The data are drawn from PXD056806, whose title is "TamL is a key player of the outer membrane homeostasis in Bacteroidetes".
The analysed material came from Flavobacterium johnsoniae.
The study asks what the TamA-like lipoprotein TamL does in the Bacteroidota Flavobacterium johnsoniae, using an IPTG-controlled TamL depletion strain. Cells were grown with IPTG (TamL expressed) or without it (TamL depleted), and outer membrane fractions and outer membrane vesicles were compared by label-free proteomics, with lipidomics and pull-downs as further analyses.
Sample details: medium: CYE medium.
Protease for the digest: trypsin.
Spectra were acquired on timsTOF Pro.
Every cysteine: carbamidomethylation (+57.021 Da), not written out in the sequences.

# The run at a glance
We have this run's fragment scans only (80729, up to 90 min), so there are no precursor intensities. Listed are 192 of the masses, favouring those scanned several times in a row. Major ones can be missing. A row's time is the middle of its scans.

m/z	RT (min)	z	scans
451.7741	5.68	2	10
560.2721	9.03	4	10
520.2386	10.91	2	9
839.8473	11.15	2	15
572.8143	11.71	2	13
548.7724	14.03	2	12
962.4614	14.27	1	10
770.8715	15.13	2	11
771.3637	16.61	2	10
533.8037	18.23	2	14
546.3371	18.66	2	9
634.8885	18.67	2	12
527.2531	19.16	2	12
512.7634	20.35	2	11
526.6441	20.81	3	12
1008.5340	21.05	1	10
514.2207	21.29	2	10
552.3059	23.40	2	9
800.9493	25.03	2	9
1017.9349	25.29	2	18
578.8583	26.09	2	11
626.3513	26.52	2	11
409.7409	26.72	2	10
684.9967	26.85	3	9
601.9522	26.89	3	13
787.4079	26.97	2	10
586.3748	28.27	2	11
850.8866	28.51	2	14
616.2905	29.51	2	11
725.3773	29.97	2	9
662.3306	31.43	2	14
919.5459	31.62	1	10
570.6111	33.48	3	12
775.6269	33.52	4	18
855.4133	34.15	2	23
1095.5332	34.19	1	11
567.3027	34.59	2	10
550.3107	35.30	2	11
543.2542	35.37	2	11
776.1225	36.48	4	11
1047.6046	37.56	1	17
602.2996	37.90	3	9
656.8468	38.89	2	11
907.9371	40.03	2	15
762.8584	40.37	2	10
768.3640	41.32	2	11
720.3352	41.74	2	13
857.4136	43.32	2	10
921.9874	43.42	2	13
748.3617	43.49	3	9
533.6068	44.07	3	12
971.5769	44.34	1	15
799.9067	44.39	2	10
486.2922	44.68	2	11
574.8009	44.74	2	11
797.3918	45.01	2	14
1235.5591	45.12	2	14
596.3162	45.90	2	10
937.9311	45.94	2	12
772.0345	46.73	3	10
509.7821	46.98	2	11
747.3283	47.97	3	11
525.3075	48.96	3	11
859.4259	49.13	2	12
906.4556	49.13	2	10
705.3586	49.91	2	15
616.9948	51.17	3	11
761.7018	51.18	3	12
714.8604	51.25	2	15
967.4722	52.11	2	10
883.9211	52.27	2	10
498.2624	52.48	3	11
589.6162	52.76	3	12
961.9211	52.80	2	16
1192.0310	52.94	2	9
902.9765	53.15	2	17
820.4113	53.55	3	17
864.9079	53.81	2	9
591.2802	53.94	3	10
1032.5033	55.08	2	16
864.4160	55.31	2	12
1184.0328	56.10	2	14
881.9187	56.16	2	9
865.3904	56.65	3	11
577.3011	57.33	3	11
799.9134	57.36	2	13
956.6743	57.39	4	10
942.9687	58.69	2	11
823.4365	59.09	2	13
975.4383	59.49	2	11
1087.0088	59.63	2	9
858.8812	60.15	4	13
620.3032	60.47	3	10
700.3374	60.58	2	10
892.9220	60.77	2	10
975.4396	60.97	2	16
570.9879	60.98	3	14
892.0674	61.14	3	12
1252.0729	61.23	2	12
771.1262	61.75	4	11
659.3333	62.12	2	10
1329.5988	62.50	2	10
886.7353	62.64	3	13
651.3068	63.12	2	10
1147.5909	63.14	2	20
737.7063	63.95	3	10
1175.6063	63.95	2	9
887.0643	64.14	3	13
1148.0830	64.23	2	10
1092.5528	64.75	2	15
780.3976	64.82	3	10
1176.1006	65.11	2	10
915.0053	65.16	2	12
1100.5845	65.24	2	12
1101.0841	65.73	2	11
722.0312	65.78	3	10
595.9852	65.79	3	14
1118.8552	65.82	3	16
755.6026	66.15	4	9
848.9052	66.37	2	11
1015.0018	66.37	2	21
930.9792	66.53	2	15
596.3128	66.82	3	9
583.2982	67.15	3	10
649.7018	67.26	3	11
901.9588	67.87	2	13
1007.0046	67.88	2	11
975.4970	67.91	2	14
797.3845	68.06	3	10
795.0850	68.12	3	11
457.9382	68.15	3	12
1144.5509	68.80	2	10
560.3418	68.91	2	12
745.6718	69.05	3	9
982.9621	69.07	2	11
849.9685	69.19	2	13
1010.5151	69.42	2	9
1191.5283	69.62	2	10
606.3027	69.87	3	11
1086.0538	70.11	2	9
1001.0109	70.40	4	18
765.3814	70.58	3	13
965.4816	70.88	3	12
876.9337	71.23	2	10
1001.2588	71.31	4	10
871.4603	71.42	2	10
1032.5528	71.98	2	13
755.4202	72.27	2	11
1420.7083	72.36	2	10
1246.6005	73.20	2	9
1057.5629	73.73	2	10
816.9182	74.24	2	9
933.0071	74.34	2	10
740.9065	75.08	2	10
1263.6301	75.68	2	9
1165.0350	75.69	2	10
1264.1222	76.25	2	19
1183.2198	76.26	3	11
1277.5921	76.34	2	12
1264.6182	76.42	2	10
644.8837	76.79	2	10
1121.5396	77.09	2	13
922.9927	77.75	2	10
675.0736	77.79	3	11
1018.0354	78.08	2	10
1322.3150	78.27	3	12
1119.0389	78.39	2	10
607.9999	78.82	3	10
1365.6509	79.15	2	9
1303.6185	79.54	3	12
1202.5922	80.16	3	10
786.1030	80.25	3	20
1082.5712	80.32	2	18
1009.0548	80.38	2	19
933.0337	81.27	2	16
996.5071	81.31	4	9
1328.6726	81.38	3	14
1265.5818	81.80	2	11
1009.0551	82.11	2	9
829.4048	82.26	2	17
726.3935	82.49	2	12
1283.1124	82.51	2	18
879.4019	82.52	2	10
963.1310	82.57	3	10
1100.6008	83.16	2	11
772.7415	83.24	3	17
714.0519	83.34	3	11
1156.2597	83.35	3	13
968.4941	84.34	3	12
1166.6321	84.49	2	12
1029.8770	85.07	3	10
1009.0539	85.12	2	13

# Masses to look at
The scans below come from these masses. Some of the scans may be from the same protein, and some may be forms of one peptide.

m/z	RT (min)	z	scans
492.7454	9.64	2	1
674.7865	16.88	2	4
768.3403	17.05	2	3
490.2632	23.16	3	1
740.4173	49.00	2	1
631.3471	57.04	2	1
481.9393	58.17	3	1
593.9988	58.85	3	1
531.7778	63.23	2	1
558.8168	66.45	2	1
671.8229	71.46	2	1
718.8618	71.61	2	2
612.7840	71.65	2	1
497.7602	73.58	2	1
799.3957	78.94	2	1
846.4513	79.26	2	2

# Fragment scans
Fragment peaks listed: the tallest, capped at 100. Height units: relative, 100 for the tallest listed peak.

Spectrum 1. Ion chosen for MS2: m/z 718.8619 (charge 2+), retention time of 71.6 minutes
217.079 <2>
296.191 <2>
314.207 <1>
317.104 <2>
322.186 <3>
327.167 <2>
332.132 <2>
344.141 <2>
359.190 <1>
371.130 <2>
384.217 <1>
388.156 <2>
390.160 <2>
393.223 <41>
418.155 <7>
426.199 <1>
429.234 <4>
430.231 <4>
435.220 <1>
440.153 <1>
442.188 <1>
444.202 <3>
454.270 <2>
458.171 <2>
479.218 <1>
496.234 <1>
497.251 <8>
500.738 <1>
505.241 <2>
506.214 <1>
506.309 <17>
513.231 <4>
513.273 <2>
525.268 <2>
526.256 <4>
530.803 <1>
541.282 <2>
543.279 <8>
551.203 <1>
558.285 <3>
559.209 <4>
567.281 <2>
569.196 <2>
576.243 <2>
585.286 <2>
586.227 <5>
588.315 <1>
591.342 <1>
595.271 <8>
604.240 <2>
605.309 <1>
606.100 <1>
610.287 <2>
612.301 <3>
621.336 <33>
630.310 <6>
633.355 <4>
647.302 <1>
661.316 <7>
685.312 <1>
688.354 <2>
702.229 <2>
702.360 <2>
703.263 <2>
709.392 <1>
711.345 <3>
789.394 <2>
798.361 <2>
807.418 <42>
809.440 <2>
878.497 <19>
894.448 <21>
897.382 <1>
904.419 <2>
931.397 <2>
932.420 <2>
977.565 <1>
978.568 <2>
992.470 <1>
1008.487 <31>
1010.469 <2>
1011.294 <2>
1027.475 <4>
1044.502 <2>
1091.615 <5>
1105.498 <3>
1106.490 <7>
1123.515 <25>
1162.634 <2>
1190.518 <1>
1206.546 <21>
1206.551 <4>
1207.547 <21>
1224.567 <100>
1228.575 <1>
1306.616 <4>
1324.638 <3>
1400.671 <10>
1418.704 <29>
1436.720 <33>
Sequence: LVTDNSWDIAFR (99%)
Identified fragments: 314.207: b3 | 322.186: y2 | 393.223: y3 | 418.155: int(TDNS) | 429.234: b4 | 496.234: y8-NH3(2+) | 506.309: y4 | 525.268: b5-H2O | 526.256: b5-NH3 | 543.279: b5 | 612.301: b6-H2O | 621.336: y5 | 630.310: b6 | 789.394: y6-H2O | 807.418: y6 | 894.448: y7 | 1008.487: y8 | 1027.475: b9-NH3 | 1044.502: b9 | 1105.498: y9-H2O | 1106.490: y9-NH3 | 1123.515: y9 | 1206.551: y10-H2O | 1207.547: y10-NH3 | 1224.567: y10 | 1306.616: y11-NH3 | 1436.720: p
Likely interfering peptide: TATANVGVDFSILK, 2+, precursor 718.39. Ions: 558.285: b6 | 878.497: y8 | 977.565: y9 | 1091.615: y10

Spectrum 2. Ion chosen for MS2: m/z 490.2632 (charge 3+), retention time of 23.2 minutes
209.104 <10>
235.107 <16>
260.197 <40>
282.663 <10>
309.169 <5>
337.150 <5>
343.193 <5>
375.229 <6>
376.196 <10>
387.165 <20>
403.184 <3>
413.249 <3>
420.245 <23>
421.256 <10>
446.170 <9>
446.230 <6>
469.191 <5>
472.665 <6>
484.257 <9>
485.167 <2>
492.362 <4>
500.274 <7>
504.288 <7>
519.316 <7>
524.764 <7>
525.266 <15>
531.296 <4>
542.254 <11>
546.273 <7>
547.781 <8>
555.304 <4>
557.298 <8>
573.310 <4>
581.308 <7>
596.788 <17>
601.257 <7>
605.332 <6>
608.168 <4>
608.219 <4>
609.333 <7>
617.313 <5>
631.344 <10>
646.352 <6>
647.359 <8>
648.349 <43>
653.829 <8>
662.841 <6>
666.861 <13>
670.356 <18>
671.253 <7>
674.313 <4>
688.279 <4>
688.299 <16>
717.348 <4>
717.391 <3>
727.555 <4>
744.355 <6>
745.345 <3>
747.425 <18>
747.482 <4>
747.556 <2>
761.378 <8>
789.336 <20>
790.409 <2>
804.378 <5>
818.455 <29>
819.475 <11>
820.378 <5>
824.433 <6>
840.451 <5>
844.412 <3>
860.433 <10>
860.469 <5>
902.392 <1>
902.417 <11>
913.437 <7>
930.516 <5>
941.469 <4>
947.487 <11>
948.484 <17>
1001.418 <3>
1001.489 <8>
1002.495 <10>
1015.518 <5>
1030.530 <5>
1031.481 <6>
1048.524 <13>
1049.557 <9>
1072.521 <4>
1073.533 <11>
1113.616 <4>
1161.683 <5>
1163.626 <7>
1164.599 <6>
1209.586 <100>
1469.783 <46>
Sequence: HAVITSVDRDDLK (99%)
Identified fragments: 209.104: b2 | 260.197: y2 | 375.229: y3 | 403.184: int(TSVD) | 421.256: b4 | 484.257: p-H2O(3+) | 504.288: b5-H2O | 524.764: y9(2+) | 547.781: b10(2+) | 581.308: y10(2+) | 596.788: b11-NH3(2+) | 609.333: b6 | 646.352: y5 | 744.355: y6-NH3 | 761.378: y6 | 860.433: y7 | 947.487: y8 | 1030.530: y9-H2O | 1048.524: y9 | 1209.586: b11

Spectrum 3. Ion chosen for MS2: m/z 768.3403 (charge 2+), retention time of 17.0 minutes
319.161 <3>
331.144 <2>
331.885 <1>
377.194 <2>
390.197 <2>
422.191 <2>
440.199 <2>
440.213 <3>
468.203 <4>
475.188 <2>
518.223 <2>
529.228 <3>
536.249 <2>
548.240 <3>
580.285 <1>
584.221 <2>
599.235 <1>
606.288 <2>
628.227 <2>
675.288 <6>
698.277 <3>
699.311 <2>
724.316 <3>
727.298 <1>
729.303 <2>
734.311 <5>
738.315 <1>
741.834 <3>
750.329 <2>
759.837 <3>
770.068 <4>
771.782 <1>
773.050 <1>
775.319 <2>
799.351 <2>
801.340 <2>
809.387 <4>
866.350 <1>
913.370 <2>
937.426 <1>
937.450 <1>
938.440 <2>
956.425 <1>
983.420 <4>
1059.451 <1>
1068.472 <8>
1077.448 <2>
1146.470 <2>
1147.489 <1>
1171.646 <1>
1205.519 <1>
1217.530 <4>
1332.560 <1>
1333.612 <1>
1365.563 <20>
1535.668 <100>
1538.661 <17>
Sequence: unassigned

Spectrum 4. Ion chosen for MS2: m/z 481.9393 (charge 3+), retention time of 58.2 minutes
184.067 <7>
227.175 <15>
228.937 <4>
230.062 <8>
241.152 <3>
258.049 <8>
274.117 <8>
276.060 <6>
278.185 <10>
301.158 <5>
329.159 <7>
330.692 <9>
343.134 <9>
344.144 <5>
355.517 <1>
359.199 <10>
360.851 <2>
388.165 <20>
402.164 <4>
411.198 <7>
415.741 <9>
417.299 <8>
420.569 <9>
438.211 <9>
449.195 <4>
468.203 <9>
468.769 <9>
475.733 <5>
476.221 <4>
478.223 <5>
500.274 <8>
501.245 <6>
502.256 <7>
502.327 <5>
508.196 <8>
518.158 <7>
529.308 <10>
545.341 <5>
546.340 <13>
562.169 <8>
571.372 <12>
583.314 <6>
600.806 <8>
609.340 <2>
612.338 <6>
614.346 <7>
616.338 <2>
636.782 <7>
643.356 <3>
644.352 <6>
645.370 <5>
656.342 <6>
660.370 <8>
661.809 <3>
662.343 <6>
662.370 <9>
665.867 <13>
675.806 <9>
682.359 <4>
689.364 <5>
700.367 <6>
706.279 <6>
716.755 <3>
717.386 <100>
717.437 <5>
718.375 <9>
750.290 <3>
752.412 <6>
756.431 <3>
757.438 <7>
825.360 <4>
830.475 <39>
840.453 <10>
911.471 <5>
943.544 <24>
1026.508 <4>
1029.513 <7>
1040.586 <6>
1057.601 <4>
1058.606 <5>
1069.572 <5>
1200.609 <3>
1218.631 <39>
Sequence: ILCNLLGDEIKR (99%)
Identified fragments: 227.175: b2 | 330.692: y5(2+) | 359.199: y6(2+) | 388.165: int(LCN) | 415.741: y7(2+) | 501.245: b4 | 529.308: y9(2+) | 545.341: y4 | 600.806: y10-NH3(2+) | 660.370: y5 | 665.867: y11(2+) | 700.367: y6-NH3 | 717.386: y6 | 830.475: y7 | 943.544: y8 | 1040.586: y9-NH3 | 1057.601: y9 | 1058.606: y9 isotope | 1200.609: y10-NH3

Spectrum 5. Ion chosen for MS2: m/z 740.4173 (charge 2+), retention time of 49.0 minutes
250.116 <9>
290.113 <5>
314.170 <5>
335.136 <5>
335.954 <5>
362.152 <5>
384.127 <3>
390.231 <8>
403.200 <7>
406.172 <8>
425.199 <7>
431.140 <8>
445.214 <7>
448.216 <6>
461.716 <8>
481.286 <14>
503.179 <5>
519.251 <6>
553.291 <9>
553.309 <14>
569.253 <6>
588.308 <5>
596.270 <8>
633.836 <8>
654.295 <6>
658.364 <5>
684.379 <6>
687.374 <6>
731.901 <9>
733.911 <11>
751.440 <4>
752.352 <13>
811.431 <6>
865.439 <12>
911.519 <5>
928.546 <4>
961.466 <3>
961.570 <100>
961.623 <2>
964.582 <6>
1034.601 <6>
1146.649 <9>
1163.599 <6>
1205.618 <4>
Sequence: LGYNAPIVVYDKK (99%)
Identified fragments: 335.136: int(GYN) | 390.231: y3 | 406.172: int(GYNA) | 448.216: b4 | 481.286: y8(2+) | 519.251: b5 | 553.291: y4 | 658.364: b12-H2O(2+) | 731.901: p-NH3(2+) | 751.440: y6 | 811.431: b8-NH3 | 961.570: y8 | 1146.649: y10 | 1205.618: b11

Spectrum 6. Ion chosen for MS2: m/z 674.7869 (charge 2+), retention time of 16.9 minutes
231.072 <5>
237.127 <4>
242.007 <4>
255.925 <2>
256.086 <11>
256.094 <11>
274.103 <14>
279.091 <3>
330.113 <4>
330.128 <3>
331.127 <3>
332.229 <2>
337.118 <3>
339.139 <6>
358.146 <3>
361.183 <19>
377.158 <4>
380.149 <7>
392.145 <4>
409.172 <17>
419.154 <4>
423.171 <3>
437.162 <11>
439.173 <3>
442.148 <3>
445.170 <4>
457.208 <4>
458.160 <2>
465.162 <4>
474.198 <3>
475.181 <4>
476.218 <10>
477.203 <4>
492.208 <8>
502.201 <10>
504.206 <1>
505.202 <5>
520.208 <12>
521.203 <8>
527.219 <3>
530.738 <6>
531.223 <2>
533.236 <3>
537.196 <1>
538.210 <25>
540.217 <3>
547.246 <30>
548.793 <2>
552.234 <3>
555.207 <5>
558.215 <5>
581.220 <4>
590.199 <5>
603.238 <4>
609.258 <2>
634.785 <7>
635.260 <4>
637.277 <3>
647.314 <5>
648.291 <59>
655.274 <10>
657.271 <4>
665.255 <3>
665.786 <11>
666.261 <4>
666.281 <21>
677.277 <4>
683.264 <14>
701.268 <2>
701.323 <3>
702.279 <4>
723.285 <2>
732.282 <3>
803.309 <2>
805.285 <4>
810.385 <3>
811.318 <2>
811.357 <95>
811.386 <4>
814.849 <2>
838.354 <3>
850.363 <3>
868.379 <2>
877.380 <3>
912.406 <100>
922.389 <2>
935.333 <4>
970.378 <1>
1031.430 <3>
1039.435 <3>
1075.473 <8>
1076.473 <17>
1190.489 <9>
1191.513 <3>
Sequence: ADSFSTSDFESR (90%)
Identified fragments: 256.094: b3-H2O | 274.103: b3 | 609.258: b6 | 665.786: p-H2O(2+) | 666.281: p-NH3(2+) | 723.285: y6-NH3 | 811.318: b8 | 1075.473: y9

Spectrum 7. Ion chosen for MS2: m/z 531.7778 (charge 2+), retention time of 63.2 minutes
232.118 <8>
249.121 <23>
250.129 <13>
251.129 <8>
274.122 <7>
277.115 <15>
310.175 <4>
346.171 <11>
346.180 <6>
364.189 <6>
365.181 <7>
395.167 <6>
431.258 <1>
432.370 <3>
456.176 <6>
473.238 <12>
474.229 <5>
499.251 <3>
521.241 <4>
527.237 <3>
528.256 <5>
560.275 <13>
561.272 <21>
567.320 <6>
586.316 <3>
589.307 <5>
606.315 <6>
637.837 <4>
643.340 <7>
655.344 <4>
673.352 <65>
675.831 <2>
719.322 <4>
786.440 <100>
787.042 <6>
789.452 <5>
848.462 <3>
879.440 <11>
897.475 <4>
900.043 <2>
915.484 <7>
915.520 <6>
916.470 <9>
Sequence: FEILSYYK (99%)
Identified fragments: 249.121: a2 | 277.115: b2 | 310.175: y2 | 364.189: int(LSY) | 473.238: y3 | 560.275: y4 | 655.344: y5-H2O | 673.352: y5 | 786.440: y6 | 897.475: y7-H2O | 915.484: y7

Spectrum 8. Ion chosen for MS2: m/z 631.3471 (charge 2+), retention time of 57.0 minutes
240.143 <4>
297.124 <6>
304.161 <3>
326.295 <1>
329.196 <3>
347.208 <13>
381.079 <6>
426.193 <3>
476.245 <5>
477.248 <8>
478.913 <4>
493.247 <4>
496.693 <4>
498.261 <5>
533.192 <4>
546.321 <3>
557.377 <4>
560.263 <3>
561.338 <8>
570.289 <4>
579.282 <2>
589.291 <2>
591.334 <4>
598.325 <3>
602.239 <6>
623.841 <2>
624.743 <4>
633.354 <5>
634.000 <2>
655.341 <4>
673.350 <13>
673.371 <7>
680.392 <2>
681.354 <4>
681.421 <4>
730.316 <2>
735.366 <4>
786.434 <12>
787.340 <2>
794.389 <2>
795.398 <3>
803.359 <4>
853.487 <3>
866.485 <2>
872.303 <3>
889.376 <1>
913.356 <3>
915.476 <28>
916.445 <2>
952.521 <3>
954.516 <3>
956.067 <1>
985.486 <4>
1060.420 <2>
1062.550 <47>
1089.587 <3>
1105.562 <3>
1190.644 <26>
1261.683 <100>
Relative to scan 7, this peptide measures about 199.14 Da heavier. The peaks in common include scan 7's y4, y5, y6 and y7. Shifted by that mass: scan 7's b2 to 476.245 (b4 here).
Sequence: AKFEILSYYK (99%)
Identified fragments: 329.196: b3-H2O | 347.208: b3 | 476.245: b4 | 560.263: y4 | 655.341: y5-H2O | 673.350: y5 | 786.434: y6 | 915.476: y7 | 952.521: b8 | 1062.550: y8 | 1190.644: y9 | 1261.683: p

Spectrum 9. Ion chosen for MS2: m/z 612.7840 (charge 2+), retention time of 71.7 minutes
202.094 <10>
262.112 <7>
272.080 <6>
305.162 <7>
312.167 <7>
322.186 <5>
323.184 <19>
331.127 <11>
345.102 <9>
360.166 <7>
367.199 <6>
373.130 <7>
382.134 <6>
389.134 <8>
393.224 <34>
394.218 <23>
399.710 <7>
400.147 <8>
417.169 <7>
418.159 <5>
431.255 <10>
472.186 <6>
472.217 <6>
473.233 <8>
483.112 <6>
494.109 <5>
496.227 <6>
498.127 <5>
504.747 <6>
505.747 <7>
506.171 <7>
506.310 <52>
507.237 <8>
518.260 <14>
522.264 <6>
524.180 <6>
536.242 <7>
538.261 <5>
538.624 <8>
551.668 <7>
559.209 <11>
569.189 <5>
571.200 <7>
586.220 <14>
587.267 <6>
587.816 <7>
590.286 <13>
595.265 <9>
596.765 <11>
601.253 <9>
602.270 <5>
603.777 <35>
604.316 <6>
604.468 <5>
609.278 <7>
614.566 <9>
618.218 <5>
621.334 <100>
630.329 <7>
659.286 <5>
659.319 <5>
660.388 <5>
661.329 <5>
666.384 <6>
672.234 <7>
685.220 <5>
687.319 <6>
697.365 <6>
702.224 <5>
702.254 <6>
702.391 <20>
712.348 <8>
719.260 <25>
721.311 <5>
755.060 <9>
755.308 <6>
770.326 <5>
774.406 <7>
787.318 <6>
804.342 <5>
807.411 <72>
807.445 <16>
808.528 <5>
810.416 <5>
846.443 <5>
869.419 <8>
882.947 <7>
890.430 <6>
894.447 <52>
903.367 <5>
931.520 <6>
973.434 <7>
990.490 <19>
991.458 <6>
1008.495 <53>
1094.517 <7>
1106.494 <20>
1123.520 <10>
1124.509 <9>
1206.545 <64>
Compared with scan 1, the neutral mass is about 212.16 Da lighter. The peaks in common include scan 1's y2, y3, y4, y5, y6, y7, y8 and y9. Moved by the same mass: that scan's b5 to 331.127 (b3 here), b6 to 418.159 (b4 here).
Sequence: TDNSWDIAFR (99%)
Identified fragments: 305.162: y2-NH3 | 322.186: y2 | 331.127: b3 | 393.224: y3 | 400.147: b4-H2O | 418.159: b4 | 496.227: y8-NH3(2+) | 504.747: y8(2+) | 506.310: y4 | 586.220: b5-H2O | 603.777: p-H2O(2+) | 604.316: y5-NH3 | 621.334: y5 | 702.224: b6-NH3 | 719.260: b6 | 807.411: y6 | 894.447: y7 | 990.490: y8-H2O | 991.458: y8-NH3 | 1008.495: y8 | 1106.494: y9-NH3 | 1123.520: y9

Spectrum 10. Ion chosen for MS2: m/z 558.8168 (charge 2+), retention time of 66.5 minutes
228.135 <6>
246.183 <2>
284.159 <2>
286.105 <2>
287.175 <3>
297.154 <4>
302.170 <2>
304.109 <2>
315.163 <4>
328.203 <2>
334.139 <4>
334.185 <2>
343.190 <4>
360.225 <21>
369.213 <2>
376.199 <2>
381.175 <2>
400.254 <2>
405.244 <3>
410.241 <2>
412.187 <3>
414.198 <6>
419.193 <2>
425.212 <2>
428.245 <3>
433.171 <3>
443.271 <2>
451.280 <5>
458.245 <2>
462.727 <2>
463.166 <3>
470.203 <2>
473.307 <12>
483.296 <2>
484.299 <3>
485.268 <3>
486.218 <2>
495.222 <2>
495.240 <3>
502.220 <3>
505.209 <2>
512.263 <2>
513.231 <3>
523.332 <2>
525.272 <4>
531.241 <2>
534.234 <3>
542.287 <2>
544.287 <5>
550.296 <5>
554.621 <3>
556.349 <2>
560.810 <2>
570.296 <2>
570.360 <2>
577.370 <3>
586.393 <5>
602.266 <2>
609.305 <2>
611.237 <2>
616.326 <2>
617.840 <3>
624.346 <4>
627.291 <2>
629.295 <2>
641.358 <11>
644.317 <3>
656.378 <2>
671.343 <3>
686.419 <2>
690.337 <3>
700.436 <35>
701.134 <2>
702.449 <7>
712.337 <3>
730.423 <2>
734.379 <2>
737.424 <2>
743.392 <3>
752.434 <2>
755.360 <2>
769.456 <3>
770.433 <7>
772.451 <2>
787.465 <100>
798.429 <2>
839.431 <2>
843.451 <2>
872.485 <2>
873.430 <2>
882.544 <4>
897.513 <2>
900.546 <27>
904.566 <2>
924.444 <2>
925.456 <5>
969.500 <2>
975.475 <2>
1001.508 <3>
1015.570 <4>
Sequence: none found

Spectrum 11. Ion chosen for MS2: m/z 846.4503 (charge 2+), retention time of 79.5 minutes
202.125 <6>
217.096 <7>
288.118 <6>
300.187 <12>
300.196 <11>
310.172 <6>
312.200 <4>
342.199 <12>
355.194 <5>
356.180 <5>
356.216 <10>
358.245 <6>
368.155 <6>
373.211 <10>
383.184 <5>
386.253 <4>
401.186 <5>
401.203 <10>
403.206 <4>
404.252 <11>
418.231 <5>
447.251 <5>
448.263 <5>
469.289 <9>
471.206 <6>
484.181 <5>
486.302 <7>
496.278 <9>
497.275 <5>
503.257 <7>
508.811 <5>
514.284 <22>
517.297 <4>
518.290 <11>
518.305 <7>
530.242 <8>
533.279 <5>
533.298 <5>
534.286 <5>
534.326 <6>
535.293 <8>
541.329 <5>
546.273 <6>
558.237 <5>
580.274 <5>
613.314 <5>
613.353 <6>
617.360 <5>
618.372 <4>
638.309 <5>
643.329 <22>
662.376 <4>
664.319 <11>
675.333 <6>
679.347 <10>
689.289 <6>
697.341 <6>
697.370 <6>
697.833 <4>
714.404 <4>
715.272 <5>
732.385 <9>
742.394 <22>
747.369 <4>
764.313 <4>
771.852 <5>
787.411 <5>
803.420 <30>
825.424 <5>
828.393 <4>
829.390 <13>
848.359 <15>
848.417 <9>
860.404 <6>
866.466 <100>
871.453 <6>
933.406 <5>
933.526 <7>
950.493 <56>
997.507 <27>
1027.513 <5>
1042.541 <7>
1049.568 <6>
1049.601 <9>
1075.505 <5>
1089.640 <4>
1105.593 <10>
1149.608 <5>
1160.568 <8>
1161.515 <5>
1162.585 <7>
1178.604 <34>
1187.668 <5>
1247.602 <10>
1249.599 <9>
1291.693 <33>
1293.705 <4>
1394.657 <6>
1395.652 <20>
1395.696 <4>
Sequence: ESALLEVFADVNGVTK (99%)
Identified fragments: 288.118: b3 | 342.199: int(LEV) | 356.216: int(LLE) | 401.203: b4 | 404.252: y4 | 496.278: b5-H2O | 514.284: b5 | 518.290: y5 | 617.360: y6 | 643.329: b6 | 714.404: a7 | 732.385: y7 | 742.394: b7 | 803.420: y8 | 871.453: b8-H2O | 950.493: y9 | 1049.568: y10 | 1178.604: y11 | 1291.693: y12
Likely interfering peptide: SLVFSYMGFETSVVK, 2+, precursor 847.42. Ions: 828.393: b7 | 866.466: y8 | 997.507: y9 | 1160.568: y10 | 1247.602: y11 | 1394.657: y12

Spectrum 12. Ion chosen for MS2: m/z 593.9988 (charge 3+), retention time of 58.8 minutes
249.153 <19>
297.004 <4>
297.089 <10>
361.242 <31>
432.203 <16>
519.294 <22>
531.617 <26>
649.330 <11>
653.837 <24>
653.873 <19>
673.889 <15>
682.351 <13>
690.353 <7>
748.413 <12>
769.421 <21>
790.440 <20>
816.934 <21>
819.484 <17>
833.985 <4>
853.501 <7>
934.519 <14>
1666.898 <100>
Sequence: LSSFLNALDSKDKLTK (90%)
Identified fragments: 361.242: y3 | 790.440: y14(2+) | 819.484: y7 | 934.519: y8 | 1666.898: y15

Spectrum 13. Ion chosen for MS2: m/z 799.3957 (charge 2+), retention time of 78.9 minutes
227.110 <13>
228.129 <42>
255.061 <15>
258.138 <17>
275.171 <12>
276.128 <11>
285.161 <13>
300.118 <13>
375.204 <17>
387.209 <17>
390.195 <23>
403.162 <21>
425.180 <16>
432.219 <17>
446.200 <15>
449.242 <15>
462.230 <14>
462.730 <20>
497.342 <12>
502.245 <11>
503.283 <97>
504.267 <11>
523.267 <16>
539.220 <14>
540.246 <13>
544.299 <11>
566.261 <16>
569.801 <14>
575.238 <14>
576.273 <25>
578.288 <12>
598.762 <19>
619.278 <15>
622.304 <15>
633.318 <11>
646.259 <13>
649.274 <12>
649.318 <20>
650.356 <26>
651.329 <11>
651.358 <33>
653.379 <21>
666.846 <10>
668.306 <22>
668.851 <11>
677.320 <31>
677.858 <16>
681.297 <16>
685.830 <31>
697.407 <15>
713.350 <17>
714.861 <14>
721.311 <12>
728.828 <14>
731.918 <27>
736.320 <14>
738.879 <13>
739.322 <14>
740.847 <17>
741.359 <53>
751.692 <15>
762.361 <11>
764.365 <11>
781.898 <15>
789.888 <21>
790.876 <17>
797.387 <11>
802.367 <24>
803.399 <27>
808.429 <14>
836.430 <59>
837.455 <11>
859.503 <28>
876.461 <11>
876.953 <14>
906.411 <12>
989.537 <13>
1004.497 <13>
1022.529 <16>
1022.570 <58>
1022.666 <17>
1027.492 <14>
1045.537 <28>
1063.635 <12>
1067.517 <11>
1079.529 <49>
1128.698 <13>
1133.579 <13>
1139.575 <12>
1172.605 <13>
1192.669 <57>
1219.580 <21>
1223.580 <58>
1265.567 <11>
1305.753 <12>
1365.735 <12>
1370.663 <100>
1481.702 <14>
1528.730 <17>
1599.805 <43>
Sequence: VQFGSGWWFLDQK (99%)
Identified fragments: 275.171: y2 | 375.204: b3 | 390.195: y3 | 432.219: b4 | 503.283: y4 | 576.273: b6 | 633.318: y5-NH3 | 650.356: y5 | 677.320: y11-NH3(2+) | 685.830: y11(2+) | 740.847: y12-H2O(2+) | 741.359: y12-NH3(2+) | 762.361: b7 | 790.876: p-NH3(2+) | 836.430: y6 | 1004.497: y7-H2O | 1022.529: y7 | 1079.529: y8 | 1223.580: y10 | 1370.663: y11 | 1481.702: y12-NH3

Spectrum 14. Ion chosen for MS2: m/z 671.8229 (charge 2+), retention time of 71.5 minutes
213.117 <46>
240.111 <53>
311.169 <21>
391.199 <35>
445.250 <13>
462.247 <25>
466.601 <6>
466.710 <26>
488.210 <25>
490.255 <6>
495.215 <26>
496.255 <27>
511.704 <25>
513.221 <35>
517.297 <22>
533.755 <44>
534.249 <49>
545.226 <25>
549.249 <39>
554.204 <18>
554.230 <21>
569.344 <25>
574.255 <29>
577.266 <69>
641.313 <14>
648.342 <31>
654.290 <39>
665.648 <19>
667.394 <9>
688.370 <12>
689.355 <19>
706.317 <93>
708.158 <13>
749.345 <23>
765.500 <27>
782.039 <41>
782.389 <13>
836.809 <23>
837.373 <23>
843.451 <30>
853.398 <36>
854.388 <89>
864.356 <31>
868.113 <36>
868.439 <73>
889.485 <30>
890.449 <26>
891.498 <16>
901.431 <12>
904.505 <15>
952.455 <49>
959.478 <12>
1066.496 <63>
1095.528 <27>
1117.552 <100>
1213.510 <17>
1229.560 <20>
Sequence: IYNVFEDTWR (99%)
Identified fragments: 391.199: b3 | 462.247: y3 | 533.755: y8(2+) | 706.317: y5 | 749.345: b6-NH3 | 952.455: y7 | 1066.496: y8 | 1229.560: y9

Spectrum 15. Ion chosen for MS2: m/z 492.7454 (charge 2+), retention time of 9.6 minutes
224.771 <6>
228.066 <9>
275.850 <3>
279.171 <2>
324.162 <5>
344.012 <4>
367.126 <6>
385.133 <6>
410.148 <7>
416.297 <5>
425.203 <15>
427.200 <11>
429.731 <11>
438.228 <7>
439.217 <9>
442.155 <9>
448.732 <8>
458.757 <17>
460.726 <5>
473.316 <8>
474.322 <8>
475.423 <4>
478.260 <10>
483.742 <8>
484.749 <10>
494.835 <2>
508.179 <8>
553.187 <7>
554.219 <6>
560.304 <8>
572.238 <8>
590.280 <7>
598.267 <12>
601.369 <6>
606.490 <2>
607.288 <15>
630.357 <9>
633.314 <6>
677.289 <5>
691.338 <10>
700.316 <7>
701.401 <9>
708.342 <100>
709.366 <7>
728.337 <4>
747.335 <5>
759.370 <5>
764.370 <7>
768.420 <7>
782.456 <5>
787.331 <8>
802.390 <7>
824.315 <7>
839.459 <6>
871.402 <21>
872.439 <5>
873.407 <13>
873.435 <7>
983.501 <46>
Sequence: IYTETTEK (75%) / something else (25%)
Identified fragments: 427.200: y7-H2O(2+) | 478.260: y4 | 483.742: p-H2O(2+) | 590.280: b5-H2O | 607.288: y5 | 691.338: b6-H2O | 708.342: y6 | 871.402: y7

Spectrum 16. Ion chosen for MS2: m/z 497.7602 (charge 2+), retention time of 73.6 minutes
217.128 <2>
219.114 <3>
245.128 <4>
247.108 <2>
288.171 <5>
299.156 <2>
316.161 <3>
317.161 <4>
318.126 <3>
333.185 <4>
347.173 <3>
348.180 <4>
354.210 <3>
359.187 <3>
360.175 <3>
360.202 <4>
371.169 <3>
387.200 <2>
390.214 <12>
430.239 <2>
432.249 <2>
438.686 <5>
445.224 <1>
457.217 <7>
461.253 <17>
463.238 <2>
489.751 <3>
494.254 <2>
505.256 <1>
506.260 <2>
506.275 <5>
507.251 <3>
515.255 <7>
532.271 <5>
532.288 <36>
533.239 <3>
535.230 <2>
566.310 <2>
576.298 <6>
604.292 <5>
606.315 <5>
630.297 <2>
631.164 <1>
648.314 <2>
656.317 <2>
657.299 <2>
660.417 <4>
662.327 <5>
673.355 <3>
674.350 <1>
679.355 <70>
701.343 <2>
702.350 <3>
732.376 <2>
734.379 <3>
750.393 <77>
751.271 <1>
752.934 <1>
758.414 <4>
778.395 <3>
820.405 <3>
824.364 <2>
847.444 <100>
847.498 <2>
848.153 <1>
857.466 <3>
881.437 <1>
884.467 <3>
Sequence: unidentified

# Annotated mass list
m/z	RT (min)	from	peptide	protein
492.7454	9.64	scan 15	IYTETTEK (uncertain)	uxaC, if the peptide is right
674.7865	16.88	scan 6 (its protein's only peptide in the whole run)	ADSFSTSDFESR	Bacteroides conjugative transposon TraM protein (A0A1M5QNU0) (rests on one peptide)
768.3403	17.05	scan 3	unlabelled	-
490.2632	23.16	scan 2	HAVITSVDRDDLK	lipA
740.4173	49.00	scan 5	LGYNAPIVVYDKK	Predicted DNA-binding transcriptional regulator YafY, contains an HTH and WYL domains (A0A1M5IZ12)
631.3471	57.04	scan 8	AKFEILSYYK	Hypothetical lipoprotein (A5FND4)
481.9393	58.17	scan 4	ILCNLLGDEIKR	uxaC
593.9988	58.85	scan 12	LSSFLNALDSKDKLTK	uxaC
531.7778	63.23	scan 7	FEILSYYK	Hypothetical lipoprotein (A5FND4)
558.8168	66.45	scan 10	unlabelled	-
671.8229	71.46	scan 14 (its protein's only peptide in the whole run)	IYNVFEDTWR	SMI1/KNR4 family protein (A0A1M5SLN3) (rests on one peptide)
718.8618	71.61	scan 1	LVTDNSWDIAFR	Hypothetical lipoprotein (A5FND4)
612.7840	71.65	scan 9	TDNSWDIAFR	Hypothetical lipoprotein (A5FND4)
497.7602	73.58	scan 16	unlabelled	-
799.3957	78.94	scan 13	VQFGSGWWFLDQK	uxaC
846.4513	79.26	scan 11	ESALLEVFADVNGVTK	atpH

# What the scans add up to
- Scans 1, 7, 8 and 9: 4 peptides of Hypothetical lipoprotein (Fjoh_0248, A5FND4). These scans cover residues 66-77 and 168-177 of its 206 residues.
- Scans 4, 12 and 13: 3 peptides of Uronate isomerase (uxaC, A5FC03). These scans cover residues 330-345, 375-387 and 428-439 of its 467 residues. Scan 15 may belong here too.